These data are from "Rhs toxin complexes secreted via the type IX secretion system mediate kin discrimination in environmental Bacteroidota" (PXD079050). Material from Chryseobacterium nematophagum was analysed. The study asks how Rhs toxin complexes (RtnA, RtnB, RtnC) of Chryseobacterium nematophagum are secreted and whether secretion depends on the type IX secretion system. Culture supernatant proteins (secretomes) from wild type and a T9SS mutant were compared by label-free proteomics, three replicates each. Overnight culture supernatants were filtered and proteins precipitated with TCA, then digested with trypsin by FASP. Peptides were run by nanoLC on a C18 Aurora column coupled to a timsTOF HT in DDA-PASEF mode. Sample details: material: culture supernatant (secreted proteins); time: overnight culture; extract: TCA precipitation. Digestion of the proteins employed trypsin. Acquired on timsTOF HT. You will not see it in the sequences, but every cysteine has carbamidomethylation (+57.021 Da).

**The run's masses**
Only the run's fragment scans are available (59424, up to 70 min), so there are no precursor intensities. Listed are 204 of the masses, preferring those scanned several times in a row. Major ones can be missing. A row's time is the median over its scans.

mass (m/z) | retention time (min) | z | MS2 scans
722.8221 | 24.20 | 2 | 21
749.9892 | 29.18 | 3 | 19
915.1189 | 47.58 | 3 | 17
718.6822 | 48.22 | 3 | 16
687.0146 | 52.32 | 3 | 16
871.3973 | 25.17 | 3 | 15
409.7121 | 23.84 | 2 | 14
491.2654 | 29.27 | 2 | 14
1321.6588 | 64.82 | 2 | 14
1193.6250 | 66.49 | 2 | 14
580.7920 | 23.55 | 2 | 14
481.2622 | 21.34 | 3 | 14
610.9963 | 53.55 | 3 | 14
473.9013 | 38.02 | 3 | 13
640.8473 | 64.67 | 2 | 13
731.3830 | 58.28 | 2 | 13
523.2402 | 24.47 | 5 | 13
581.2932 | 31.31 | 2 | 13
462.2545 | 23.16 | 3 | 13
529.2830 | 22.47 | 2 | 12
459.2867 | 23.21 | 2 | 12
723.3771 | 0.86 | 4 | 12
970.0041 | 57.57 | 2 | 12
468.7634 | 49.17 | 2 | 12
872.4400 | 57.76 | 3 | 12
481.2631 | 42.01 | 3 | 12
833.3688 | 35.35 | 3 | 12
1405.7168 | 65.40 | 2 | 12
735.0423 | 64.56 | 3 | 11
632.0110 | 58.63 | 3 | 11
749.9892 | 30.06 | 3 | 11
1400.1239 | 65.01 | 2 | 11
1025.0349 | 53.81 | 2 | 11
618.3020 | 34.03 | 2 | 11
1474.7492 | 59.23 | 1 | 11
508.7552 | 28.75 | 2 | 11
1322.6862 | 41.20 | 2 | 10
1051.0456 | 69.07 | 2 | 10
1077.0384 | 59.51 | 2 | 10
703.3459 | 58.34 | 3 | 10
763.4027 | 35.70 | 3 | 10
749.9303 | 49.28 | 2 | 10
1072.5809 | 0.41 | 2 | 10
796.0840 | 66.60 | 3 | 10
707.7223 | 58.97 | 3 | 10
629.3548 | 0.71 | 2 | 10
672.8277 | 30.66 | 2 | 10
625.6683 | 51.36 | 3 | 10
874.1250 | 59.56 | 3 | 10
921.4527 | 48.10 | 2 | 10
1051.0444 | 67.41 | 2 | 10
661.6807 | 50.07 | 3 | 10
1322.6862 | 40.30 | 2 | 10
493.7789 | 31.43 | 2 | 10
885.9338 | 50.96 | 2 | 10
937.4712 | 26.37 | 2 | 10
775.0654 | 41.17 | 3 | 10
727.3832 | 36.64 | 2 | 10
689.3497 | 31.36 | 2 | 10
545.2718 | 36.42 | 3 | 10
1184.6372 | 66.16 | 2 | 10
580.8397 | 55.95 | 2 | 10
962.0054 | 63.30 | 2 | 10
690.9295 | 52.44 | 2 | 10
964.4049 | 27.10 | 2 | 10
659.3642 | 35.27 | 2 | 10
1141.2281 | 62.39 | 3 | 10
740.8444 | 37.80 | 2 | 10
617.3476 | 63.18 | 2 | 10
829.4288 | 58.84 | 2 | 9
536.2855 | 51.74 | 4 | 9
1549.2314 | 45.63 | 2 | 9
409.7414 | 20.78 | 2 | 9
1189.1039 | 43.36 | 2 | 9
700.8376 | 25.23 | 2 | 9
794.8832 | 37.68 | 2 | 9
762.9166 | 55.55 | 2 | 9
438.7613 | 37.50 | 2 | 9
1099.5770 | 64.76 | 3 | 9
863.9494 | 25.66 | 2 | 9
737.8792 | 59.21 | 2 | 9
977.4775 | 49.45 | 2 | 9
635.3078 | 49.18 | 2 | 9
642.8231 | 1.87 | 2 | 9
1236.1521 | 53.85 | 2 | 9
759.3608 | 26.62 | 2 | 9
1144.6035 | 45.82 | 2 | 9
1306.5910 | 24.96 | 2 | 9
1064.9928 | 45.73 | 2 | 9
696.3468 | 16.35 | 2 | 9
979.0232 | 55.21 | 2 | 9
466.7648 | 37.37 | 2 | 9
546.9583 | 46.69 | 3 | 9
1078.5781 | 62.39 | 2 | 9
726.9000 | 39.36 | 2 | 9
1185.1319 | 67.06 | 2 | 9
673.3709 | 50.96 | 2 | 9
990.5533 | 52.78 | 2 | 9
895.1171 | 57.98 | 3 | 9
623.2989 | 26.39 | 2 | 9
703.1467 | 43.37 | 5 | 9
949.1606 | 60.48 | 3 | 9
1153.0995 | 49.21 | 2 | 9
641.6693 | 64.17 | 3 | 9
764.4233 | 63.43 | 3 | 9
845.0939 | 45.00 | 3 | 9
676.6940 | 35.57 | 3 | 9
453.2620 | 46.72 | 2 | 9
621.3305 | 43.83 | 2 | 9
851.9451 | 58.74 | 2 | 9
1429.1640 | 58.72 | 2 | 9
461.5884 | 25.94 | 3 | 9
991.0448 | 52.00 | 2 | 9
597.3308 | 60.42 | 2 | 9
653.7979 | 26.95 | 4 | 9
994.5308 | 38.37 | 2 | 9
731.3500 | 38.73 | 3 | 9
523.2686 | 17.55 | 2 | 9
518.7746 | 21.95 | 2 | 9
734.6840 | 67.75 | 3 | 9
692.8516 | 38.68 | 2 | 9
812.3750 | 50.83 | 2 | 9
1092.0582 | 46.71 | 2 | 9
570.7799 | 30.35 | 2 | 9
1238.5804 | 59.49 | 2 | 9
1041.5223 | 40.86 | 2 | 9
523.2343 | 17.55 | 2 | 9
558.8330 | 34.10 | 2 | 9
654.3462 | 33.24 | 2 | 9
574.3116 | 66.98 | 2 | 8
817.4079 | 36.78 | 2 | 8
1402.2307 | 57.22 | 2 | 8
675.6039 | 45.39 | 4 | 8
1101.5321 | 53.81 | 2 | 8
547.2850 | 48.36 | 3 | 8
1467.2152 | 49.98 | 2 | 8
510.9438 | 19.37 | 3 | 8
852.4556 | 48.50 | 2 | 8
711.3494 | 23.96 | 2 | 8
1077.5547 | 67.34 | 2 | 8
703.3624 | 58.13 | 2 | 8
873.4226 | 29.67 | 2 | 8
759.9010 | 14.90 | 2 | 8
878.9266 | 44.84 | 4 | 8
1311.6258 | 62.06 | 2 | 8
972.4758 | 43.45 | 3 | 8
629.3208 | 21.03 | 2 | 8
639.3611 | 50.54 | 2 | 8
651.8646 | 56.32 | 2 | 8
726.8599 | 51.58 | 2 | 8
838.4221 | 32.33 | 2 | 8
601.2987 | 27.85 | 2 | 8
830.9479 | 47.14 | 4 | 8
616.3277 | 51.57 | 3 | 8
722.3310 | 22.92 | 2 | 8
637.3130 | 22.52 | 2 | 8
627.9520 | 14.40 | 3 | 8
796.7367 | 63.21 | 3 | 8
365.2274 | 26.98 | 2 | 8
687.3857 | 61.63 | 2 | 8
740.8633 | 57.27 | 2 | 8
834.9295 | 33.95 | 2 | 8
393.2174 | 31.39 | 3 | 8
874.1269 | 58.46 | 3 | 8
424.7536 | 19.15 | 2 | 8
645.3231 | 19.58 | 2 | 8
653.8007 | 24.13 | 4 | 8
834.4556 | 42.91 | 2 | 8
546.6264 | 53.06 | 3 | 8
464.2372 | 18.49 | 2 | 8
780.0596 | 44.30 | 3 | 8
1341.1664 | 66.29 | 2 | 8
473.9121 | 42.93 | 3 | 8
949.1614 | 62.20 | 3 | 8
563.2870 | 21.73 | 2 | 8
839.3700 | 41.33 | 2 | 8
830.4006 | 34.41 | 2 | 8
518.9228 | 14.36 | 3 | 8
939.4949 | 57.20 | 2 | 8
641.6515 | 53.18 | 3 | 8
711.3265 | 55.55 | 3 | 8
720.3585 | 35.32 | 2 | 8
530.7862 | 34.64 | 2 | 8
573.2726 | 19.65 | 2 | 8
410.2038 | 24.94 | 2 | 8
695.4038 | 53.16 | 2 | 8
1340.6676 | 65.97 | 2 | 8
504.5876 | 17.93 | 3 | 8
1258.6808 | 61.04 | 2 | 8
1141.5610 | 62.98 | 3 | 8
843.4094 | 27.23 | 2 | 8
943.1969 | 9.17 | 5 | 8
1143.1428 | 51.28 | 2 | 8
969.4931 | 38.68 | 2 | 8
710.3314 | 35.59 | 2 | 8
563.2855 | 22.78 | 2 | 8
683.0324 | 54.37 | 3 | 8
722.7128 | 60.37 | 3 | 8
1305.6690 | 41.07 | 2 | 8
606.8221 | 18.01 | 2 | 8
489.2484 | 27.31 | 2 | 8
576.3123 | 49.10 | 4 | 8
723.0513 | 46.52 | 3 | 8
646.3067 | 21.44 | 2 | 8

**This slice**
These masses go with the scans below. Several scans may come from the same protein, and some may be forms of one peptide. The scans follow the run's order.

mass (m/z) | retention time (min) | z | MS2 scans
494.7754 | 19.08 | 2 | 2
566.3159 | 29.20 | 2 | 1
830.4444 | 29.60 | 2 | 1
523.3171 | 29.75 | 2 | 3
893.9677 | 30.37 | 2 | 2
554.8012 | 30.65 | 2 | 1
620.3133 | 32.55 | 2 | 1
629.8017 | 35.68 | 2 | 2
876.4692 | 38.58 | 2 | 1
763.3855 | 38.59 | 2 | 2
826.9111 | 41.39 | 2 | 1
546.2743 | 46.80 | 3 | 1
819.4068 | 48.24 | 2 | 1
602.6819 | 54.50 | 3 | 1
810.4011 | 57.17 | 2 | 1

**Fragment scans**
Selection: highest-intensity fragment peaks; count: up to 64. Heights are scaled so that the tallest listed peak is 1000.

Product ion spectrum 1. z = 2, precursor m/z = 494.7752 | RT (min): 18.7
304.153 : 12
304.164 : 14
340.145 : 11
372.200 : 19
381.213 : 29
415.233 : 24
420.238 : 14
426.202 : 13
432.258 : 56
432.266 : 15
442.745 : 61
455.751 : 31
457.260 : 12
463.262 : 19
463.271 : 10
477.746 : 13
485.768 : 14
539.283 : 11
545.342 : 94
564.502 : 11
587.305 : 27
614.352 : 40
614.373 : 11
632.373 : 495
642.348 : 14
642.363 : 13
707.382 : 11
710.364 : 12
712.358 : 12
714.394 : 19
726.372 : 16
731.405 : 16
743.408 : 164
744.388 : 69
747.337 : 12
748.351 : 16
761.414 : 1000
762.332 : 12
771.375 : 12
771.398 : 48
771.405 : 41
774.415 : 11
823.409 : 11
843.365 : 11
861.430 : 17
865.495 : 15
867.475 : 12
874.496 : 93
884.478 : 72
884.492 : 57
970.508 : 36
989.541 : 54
Annotation:
y2	304.164
b3-NH3	340.145
y6-H2O^2+	372.200
y6^2+	381.213
y3-NH3	415.233
b4-H2O	426.202
y3	432.258
p-H2O^2+	485.768
b5-H2O	539.283
y4	545.342
y5	632.373
y6-H2O	743.408
y6-NH3	744.388
y6	761.414
y7	874.496
Peptide: NIESIKER
Confidence: 99%
Protein: Enoyl-CoA hydratase/isomerase family protein (D1632_04630, A0A3M7LEP0)

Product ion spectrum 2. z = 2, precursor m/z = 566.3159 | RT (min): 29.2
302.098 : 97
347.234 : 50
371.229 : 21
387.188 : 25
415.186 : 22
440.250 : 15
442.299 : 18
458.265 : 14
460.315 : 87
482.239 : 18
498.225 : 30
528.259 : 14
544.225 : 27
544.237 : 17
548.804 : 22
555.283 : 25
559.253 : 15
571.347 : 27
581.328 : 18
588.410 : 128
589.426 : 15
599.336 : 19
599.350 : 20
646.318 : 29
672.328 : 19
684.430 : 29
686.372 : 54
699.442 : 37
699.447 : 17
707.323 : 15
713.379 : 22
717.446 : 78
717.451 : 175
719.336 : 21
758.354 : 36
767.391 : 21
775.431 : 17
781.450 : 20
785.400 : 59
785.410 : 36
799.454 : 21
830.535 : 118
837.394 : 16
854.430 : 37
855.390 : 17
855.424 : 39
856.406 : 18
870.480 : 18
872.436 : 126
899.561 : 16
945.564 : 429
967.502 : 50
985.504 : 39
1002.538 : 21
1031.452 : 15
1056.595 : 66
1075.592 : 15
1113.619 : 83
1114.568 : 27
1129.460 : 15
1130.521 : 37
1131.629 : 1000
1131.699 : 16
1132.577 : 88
Annotation:
b3	302.098
y3	347.234
int(LEK)	371.229
a4	387.188
b4	415.186
y4-H2O	442.299
int(EKLS)	458.265
y4	460.315
b5	544.225
y5	588.410
b6	672.328
y6-H2O	699.442
y6	717.451
b7-H2O	767.391
b7	785.400
y7	830.535
b8-H2O	854.430
b8-NH3	855.424
b8	872.436
y8	945.564
b9-H2O	967.502
y9-H2O	1056.595
p	1131.629
Peptide: GEDLEKLSIK
Confidence: 99%
Protein: oligopeptidase A (D1632_06340, A0A3M7LB48)

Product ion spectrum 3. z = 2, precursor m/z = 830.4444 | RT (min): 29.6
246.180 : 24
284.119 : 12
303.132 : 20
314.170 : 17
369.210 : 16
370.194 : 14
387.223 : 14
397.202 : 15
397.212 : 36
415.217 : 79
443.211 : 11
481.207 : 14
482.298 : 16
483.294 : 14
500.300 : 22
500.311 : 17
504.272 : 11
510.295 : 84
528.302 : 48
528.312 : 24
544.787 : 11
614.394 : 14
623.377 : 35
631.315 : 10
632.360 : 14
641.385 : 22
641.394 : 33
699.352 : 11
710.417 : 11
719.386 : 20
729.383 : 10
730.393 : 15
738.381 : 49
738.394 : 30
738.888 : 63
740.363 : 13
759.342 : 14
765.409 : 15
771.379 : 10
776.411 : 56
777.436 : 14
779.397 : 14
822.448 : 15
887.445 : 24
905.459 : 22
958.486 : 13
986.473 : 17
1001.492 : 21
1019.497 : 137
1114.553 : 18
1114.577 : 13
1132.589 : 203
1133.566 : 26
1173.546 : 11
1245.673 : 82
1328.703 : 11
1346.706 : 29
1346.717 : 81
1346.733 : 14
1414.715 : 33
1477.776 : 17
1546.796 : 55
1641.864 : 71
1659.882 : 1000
Annotation:
y2	246.180
b3	314.170
a4	387.223
b4-H2O	397.212
b4	415.217
y4	504.272
b5-H2O	510.295
b5	528.302
b6-H2O	623.377
y5	632.360
b6	641.385
b13-NH3^2+	699.352
y6	719.386
y13-H2O^2+	729.383
y13^2+	738.381
b7-NH3	738.394
y13^2+ isotope	738.888
y7	776.411
y8-H2O	887.445
y8	905.459
y9-H2O	1001.492
y9	1019.497
y10-H2O	1114.577
y10	1132.589
y11	1245.673
y12-H2O	1328.703
y12	1346.717
b13	1414.715
y14	1546.796
p	1659.882
Peptide: LAQ[Deamidated]TILNEGSKEEVK
Confidence: 99%
Protein: Enoyl-CoA hydratase/isomerase family protein (D1632_04630, A0A3M7LEP0)

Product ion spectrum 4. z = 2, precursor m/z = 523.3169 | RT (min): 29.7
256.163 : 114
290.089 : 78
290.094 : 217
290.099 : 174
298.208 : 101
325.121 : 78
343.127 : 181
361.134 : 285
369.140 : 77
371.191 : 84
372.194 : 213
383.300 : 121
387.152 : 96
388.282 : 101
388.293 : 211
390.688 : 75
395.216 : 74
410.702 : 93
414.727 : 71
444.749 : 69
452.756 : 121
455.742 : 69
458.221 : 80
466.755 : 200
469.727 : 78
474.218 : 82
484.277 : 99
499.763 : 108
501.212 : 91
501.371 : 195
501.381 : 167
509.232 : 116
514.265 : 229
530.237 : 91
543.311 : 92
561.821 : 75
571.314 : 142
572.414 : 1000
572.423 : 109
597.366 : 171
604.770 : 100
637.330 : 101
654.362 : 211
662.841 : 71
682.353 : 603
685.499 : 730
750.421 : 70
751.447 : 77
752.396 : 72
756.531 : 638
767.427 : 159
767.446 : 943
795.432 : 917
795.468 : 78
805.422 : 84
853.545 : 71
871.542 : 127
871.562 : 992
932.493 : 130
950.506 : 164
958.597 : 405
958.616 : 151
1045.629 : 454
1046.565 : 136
Annotation:
b3	290.099
b4-H2O	343.127
b4	361.134
int(DALA)	371.191
y3	388.293
b5	474.218
y4	501.381
y5	572.414
y6	685.499
y7	756.531
y8-H2O	853.545
y8	871.562
y9	958.597
p	1045.629
Peptide: SSDALALIKK
Confidence: 99%
Protein: Enoyl-CoA hydratase/isomerase family protein (D1632_04630, A0A3M7LEP0)

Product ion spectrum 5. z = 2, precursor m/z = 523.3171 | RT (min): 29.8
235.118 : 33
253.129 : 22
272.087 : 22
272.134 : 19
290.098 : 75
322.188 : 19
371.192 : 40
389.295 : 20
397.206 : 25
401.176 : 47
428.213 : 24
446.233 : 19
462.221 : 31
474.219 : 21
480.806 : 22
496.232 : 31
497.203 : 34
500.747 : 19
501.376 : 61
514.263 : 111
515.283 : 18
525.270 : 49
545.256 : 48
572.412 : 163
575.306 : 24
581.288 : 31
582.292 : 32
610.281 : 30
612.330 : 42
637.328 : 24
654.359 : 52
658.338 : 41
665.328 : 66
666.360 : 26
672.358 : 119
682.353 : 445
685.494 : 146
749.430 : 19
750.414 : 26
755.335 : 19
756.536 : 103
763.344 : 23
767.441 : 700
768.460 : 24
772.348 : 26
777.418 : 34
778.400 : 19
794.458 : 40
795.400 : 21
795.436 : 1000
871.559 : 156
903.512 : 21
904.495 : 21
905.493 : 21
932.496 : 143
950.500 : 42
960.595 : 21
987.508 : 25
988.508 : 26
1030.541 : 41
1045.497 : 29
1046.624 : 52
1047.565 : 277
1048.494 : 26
The same precursor as scan 4 and at about the same time. Recurring here: that scan's b3, b5, y4, y5, y6, y7 and y8.
Annotation:
b3-H2O	272.087
b3	290.098
b5	474.219
y4	501.376
b6	545.256
y5	572.412
b7	658.338
y6	685.494
y7	756.536
y8	871.559
Peptide: SSDALALIKK
Confidence: 99%
Protein: Enoyl-CoA hydratase/isomerase family protein (D1632_04630, A0A3M7LEP0)

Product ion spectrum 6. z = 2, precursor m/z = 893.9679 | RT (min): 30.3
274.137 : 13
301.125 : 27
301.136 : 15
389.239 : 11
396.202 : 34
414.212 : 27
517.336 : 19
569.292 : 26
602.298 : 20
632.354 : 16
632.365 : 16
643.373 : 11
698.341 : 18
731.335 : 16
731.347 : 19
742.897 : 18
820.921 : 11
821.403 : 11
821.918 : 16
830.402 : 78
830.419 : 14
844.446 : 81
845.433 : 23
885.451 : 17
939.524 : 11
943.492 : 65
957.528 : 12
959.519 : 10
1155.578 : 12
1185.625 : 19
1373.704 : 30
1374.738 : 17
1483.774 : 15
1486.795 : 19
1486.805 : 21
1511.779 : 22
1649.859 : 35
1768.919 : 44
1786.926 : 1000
Annotation:
b2	301.125
y3	389.239
b3-H2O	396.202
b3	414.212
y4	517.336
b10-H2O^2+	569.292
b5	602.298
y5	632.365
int(PDDKIE)	698.341
b6	731.335
b14^2+	820.921
b7	830.402
y7	844.446
p-NH3^2+	885.451
y8-H2O	939.524
b8	943.492
y8	957.528
b10	1155.578
y10	1185.625
y12	1373.704
a13	1483.774
y13	1486.805
b13	1511.779
y14	1649.859
p	1786.926
Peptide: HYITSEVLPDDKIEK
Confidence: 99%
Protein: oligopeptidase A (D1632_06340, A0A3M7LB48)

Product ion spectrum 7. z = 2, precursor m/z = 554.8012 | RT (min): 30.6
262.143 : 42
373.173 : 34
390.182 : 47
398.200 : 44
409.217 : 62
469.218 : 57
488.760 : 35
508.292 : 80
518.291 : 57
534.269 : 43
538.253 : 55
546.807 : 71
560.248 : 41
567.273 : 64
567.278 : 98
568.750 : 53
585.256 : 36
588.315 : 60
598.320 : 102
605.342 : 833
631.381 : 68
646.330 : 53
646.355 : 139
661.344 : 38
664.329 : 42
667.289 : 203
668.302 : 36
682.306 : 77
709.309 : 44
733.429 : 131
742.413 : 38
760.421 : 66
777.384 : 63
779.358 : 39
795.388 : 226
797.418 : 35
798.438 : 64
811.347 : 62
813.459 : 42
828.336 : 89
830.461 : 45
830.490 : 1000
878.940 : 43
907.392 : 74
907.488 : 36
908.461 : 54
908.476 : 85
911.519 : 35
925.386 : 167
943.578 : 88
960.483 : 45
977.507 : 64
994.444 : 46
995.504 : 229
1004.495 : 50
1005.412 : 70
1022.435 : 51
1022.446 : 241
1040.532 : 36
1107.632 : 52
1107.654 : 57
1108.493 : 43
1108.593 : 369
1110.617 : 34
Annotation:
y2	262.143
y3-H2O	373.173
y6^2+	398.200
y4	538.253
y5	667.289
y6-H2O	777.384
y6	795.388
y7	908.476
y8-H2O	977.507
y8	995.504
p	1108.593
Peptide: LSIKEFEDK
Confidence: 99%
Protein: oligopeptidase A (D1632_06340, A0A3M7LB48)

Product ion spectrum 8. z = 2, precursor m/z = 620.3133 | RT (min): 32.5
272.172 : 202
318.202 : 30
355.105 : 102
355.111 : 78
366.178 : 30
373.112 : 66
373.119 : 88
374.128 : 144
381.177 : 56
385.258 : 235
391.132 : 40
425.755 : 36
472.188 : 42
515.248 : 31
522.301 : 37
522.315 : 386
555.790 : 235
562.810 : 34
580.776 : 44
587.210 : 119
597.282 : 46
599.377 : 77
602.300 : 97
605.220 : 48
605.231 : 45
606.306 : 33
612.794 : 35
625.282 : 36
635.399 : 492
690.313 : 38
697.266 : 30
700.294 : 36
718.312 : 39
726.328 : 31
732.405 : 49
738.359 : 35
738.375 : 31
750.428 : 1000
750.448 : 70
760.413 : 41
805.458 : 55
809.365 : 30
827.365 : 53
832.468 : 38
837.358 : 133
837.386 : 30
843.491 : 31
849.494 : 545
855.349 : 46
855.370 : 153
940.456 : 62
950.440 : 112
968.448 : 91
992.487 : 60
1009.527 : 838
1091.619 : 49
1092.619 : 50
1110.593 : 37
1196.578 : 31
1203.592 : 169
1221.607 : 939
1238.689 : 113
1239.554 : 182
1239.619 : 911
Annotation: none
Peptide: none found

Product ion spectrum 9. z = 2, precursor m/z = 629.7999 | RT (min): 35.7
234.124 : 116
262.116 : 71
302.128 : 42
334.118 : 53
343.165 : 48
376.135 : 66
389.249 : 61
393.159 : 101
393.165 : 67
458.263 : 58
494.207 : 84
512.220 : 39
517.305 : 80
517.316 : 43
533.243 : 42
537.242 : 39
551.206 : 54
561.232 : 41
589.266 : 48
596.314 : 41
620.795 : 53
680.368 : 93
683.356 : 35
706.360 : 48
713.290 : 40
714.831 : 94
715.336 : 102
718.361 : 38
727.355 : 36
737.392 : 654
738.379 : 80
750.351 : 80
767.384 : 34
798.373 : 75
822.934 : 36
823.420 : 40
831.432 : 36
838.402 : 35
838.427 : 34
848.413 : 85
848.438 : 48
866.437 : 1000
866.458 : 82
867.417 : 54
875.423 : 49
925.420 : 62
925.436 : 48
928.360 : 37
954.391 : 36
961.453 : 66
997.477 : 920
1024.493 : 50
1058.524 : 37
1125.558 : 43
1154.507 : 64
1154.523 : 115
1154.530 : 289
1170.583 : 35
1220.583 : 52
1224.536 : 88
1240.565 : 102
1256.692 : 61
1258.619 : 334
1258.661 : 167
Annotation:
a2	234.124
b2	262.116
b3-NH3	376.135
y3	389.249
b3	393.159
y4	517.305
p-H2O^2+	620.795
y5	680.368
y6	737.392
y7-H2O	848.438
y7	866.437
y8	997.477
Peptide: NFMEGYQTLR
Confidence: 99%
Protein: oligopeptidase A (D1632_06340, A0A3M7LB48)

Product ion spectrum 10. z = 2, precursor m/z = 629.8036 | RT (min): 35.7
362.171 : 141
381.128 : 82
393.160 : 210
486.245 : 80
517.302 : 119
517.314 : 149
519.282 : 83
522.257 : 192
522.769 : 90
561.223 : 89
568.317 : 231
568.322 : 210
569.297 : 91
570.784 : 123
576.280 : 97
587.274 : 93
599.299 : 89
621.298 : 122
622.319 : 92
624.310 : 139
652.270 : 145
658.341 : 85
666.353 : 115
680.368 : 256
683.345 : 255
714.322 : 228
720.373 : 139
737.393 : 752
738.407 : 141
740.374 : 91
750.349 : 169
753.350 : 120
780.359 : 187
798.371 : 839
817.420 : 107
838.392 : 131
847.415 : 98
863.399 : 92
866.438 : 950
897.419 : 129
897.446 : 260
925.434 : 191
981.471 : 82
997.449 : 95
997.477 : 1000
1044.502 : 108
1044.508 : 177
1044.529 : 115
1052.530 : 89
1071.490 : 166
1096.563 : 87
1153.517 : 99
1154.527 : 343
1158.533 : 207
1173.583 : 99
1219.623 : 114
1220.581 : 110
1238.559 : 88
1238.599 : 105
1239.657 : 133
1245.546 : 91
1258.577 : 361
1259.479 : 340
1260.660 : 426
The same precursor as scan 9 and at about the same time. Recurring here: scan 9's b3, y4, y5, y6, y7 and y8.
Annotation:
b3	393.160
y4	517.314
y5	680.368
y6-NH3	720.373
y6	737.393
y7	866.438
y8	997.477
Peptide: NFMEGYQTLR
Confidence: 99%
Protein: oligopeptidase A (D1632_06340, A0A3M7LB48)

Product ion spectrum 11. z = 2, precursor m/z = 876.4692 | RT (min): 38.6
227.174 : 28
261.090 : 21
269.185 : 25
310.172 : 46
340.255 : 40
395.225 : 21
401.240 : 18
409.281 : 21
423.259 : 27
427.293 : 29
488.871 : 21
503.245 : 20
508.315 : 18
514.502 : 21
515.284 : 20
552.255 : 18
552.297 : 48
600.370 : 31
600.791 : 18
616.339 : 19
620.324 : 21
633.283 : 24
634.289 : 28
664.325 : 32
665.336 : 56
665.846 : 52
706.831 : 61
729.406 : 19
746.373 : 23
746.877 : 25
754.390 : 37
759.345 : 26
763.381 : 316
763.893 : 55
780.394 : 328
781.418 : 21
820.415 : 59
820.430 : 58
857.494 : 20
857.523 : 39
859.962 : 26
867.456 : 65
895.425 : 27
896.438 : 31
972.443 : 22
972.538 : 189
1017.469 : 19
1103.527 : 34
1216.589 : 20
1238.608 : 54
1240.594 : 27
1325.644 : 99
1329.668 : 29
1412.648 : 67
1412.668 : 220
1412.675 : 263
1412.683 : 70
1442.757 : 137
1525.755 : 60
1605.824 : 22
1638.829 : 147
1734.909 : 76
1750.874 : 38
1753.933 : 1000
Annotation:
b2	227.174
int(ME)	261.090
y2	310.172
b3	340.255
int(LLSS)	401.240
b4-H2O	409.281
y3	423.259
b4	427.293
y4	552.297
int(PMELY)	634.289
b13^2+	665.336
y13^2+	706.831
b8	729.406
y14-H2O^2+	754.390
y14^2+	763.381
y6	780.394
b9	857.523
p-H2O^2+	867.456
y7	895.425
b10	972.538
y11	1238.608
y12	1325.644
b13	1329.668
y13	1412.675
b14	1442.757
y14	1525.755
b15	1605.824
y15	1638.829
Peptide: ILLSSGGTKDPMELYK
Confidence: 99%
Protein: oligopeptidase A (D1632_06340, A0A3M7LB48)

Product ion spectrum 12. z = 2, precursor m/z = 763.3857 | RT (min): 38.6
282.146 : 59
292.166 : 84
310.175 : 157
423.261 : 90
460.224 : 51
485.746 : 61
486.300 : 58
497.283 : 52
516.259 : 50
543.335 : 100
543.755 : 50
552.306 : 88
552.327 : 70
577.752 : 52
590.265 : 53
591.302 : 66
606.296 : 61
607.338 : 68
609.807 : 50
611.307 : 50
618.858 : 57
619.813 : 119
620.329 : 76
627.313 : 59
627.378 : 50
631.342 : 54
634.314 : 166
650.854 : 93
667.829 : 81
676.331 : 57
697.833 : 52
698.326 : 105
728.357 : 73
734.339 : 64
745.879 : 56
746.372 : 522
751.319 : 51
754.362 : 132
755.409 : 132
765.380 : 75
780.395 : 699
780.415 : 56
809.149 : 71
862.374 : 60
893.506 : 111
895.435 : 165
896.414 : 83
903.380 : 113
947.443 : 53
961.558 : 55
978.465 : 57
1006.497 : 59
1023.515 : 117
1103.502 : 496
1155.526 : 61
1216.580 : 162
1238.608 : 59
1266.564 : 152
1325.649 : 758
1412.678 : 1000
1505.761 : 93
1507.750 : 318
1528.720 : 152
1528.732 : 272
Relative to scan 11, this peptide measures about 226.17 Da lighter. Recurring here: scan 11's y2, y3, y4, y6, y7, y11, y12 and y13. Moved by the same mass: scan 11's b9 to 631.342 (b7 here), b10 to 746.372 (b8 here), b13 to 1103.502 (b11 here), b14 to 1216.580 (b12 here).
Annotation:
y2-H2O	292.166
y2	310.175
y3	423.261
y4	552.306
y10^2+	591.302
y11^2+	619.813
b7	631.342
y13-H2O^2+	697.833
y13-NH3^2+	698.326
b8-H2O	728.357
b8	746.372
p-H2O^2+	754.362
y6	780.395
y7	895.435
y8-NH3	1006.497
y8	1023.515
b11	1103.502
b12	1216.580
y11	1238.608
y12	1325.649
y13	1412.678
Peptide: LSSGGTKDPMELYK
Confidence: 99%
Protein: oligopeptidase A (D1632_06340, A0A3M7LB48)

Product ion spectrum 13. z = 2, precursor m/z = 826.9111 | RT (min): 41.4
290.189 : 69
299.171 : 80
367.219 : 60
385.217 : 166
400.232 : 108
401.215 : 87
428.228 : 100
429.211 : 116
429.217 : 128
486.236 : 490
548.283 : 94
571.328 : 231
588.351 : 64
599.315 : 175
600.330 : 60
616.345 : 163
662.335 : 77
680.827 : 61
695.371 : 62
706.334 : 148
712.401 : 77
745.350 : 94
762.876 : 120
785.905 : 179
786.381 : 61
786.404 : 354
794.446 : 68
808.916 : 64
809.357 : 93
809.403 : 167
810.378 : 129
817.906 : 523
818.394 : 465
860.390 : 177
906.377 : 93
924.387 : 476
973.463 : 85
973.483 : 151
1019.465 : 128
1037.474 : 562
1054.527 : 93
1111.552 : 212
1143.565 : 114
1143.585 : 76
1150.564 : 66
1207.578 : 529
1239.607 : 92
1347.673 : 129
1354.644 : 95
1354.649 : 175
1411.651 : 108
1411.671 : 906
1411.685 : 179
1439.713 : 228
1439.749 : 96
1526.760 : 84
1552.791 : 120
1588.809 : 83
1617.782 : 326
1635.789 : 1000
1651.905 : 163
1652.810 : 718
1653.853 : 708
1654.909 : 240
Annotation:
b3	299.171
y3	385.217
b4-H2O	428.228
b4-NH3	429.211
b5-NH3	486.236
y4	548.283
a6	588.351
b6-NH3	599.315
b6	616.345
y5	662.335
y12^2+	706.334
b7-NH3	712.401
b13-NH3^2+	745.350
y13^2+	762.876
y6	809.357
p-H2O^2+	817.906
p-NH3^2+	818.394
y7-CH4SO	860.390
y7-H2O	906.377
y7	924.387
b9-H2O	973.483
y8-H2O	1019.465
y8	1037.474
y10-CH4SO	1143.585
y9	1150.564
y10	1207.578
y12-CH4SO	1347.673
y11	1354.644
y12	1411.671
p	1652.810
Peptide: QLGFGILDM[Oxidation]NYHTK
Confidence: 99%
Protein: oligopeptidase A (D1632_06340, A0A3M7LB48)

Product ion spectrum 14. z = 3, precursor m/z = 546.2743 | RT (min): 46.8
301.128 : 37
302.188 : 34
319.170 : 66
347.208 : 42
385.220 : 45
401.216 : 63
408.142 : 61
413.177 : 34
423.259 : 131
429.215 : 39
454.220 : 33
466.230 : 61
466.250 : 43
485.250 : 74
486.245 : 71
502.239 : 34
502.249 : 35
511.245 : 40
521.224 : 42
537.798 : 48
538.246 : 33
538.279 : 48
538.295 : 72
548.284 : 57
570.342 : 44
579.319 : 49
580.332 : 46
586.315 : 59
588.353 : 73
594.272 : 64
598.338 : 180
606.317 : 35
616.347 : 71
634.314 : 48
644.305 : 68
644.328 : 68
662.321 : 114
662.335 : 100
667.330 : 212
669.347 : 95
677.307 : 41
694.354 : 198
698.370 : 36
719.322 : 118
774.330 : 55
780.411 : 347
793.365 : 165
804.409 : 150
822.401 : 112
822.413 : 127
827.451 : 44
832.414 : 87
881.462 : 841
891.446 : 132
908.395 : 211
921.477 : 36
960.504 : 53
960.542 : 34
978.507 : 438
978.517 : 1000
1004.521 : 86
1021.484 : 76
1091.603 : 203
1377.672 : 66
Relative to scan 13, this peptide measures about 16.01 Da lighter. Shared peaks include that scan's b6, y3, y4 and y5. Shifted by that mass: that scan's y6 to 793.365, y7 to 908.395, y8 to 1021.484.
Annotation:
y3	385.220
b4-NH3	429.215
b5-H2O	485.250
y8-H2O^2+	502.239
y8^2+	511.245
y4	548.284
a6	588.353
b6-H2O	598.338
b6	616.347
y5	662.321
y6	793.365
y7	908.395
y8	1021.484
y12-H2O	1377.672
Peptide: QLGFGILDMNYHTK
Confidence: 90%
Protein: oligopeptidase A (D1632_06340, A0A3M7LB48)
Apparently also in the isolation window: LPTLEDYLK, charge 2, m/z 546.30; its peaks: y3 423.259, y5 667.330, b6 669.347, y6 780.411, b7 832.414, y7 881.462, y8 978.517

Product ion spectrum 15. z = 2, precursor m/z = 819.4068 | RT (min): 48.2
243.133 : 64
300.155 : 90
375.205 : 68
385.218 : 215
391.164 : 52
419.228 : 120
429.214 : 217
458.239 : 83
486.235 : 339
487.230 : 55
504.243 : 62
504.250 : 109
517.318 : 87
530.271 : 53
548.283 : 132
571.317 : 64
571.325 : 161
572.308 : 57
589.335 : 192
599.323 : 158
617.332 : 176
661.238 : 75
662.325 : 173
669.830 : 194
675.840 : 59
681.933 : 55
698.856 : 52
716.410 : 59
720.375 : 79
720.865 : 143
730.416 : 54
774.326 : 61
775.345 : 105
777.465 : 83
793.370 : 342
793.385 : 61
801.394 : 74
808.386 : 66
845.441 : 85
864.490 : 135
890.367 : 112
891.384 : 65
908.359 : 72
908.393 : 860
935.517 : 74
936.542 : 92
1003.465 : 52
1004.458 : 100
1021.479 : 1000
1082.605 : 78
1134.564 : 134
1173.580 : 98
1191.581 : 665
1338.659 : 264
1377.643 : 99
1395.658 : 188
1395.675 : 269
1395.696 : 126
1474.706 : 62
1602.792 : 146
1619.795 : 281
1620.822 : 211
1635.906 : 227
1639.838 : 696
Against scan 14, this peptide measures about 1.00 Da heavier. Shared peaks include that scan's y3, y4, y5, y6, y7 and y8. Shifted by that mass: scan 14's b6 to 617.332.
Annotation:
b2	243.133
b3	300.155
int(LGFG)	375.205
y3	385.218
b4-H2O	429.214
b5-H2O	486.235
b5	504.243
y4-H2O	530.271
y4	548.283
a6	589.335
b6-H2O	599.323
b6	617.332
y5	662.325
y11^2+	669.830
b7	730.416
y6	793.370
b8	845.441
y7	908.393
y8-H2O	1003.465
y8-NH3	1004.458
y8	1021.479
y9	1134.564
y10-H2O	1173.580
y10	1191.581
y11	1338.659
y12	1395.675
Peptide: Q[Deamidated]LGFGILDMNYHTK
Confidence: 99%
Protein: oligopeptidase A (D1632_06340, A0A3M7LB48)

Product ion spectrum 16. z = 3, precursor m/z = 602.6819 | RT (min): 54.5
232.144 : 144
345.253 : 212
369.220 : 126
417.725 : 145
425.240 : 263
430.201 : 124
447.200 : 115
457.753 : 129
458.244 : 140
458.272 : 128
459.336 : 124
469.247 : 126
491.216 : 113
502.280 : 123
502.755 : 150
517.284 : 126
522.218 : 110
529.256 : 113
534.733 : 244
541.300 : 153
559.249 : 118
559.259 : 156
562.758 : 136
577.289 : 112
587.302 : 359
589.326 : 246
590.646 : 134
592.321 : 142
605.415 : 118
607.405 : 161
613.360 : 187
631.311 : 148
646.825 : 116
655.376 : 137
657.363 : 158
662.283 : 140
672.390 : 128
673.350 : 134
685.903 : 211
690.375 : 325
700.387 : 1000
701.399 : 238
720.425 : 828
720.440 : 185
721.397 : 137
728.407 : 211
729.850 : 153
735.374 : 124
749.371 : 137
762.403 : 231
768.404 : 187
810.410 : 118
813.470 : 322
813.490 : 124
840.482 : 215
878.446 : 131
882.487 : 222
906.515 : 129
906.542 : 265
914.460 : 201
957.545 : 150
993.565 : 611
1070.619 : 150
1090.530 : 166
Annotation:
y3	345.253
b5	587.302
b11-H2O^2+	592.321
a6	672.390
b6	700.387
y6	720.425
b7	813.470
b8-H2O	882.487
y8	906.542
y9	993.565
Peptide: KLSEEILSSVDFIVVK
Confidence: 90%
Protein: Ribokinase (rbsK, A0A3M7LCN0)

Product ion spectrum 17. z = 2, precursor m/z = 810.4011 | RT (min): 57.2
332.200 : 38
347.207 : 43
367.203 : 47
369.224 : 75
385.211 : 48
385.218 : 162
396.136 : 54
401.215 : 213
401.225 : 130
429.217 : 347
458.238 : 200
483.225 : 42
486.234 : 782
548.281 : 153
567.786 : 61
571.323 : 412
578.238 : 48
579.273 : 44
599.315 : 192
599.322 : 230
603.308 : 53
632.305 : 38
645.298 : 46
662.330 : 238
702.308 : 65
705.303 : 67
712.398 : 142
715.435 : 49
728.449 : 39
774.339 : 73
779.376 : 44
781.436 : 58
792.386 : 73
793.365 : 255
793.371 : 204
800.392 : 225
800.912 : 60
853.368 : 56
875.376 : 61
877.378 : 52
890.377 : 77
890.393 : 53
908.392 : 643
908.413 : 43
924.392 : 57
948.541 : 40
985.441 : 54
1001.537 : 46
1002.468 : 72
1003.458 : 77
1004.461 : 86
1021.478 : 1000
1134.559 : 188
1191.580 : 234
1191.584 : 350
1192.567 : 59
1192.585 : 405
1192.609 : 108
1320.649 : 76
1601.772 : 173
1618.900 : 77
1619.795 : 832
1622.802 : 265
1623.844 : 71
Relative to scan 14, the neutral mass is about 17.01 Da lighter. The peaks in common include scan 14's y3, y4, y5, y6, y7 and y8. Shifted by that mass: that scan's b6 to 599.322.
Annotation:
y3-H2O	367.203
y3	385.218
a4	401.215
b4	429.217
a5	458.238
b5	486.234
y4	548.281
y9^2+	567.786
a6	571.323
b6	599.322
y5-NH3	645.298
y5	662.330
b7	712.398
y6	793.365
y7-H2O	890.377
y7	908.392
y8-H2O	1003.458
y8-NH3	1004.461
y8	1021.478
y9	1134.559
y10	1191.584
y10 isotope	1192.585
y11-H2O	1320.649
p	1619.795
Peptide: [Gln->pyro-Glu]-QLGFGILDMNYHTK
Confidence: 99%
Protein: oligopeptidase A (D1632_06340, A0A3M7LB48)

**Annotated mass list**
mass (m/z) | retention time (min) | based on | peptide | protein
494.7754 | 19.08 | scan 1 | NIESIKER | Enoyl-CoA hydratase/isomerase family protein (A0A3M7LEP0)
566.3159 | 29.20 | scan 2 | GEDLEKLSIK | oligopeptidase A (A0A3M7LB48)
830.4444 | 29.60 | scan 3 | LAQ[Deamidated]TILNEGSKEEVK | Enoyl-CoA hydratase/isomerase family protein (A0A3M7LEP0)
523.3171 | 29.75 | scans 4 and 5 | SSDALALIKK | Enoyl-CoA hydratase/isomerase family protein (A0A3M7LEP0)
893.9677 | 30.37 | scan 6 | HYITSEVLPDDKIEK | oligopeptidase A (A0A3M7LB48)
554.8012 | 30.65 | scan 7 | LSIKEFEDK | oligopeptidase A (A0A3M7LB48)
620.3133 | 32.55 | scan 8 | unknown | -
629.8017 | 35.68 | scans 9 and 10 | NFMEGYQTLR | oligopeptidase A (A0A3M7LB48)
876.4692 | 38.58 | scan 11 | ILLSSGGTKDPMELYK | oligopeptidase A (A0A3M7LB48)
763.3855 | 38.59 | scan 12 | LSSGGTKDPMELYK | oligopeptidase A (A0A3M7LB48)
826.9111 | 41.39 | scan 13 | QLGFGILDM[Oxidation]NYHTK | oligopeptidase A (A0A3M7LB48)
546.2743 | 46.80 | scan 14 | QLGFGILDMNYHTK | oligopeptidase A (A0A3M7LB48)
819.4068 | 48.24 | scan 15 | Q[Deamidated]LGFGILDMNYHTK | oligopeptidase A (A0A3M7LB48)
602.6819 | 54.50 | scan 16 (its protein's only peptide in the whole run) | KLSEEILSSVDFIVVK | rbsK (rests on one peptide)
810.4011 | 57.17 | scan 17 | [Gln->pyro-Glu]-QLGFGILDMNYHTK | oligopeptidase A (A0A3M7LB48)

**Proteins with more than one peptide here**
- Scans 1, 3, 4 and 5: 3 peptides of Enoyl-CoA hydratase/isomerase family protein (D1632_04630, A0A3M7LEP0). These scans cover residues 34-48, 202-211 and 243-250 of its 254 residues.
- Scans 2, 6, 7, 9, 10, 11, 12, 13, 14, 15 and 17: 7 peptides of oligopeptidase A (D1632_06340, A0A3M7LB48). These scans cover residues 516-530, 536-574 and 639-654 of its 672 residues.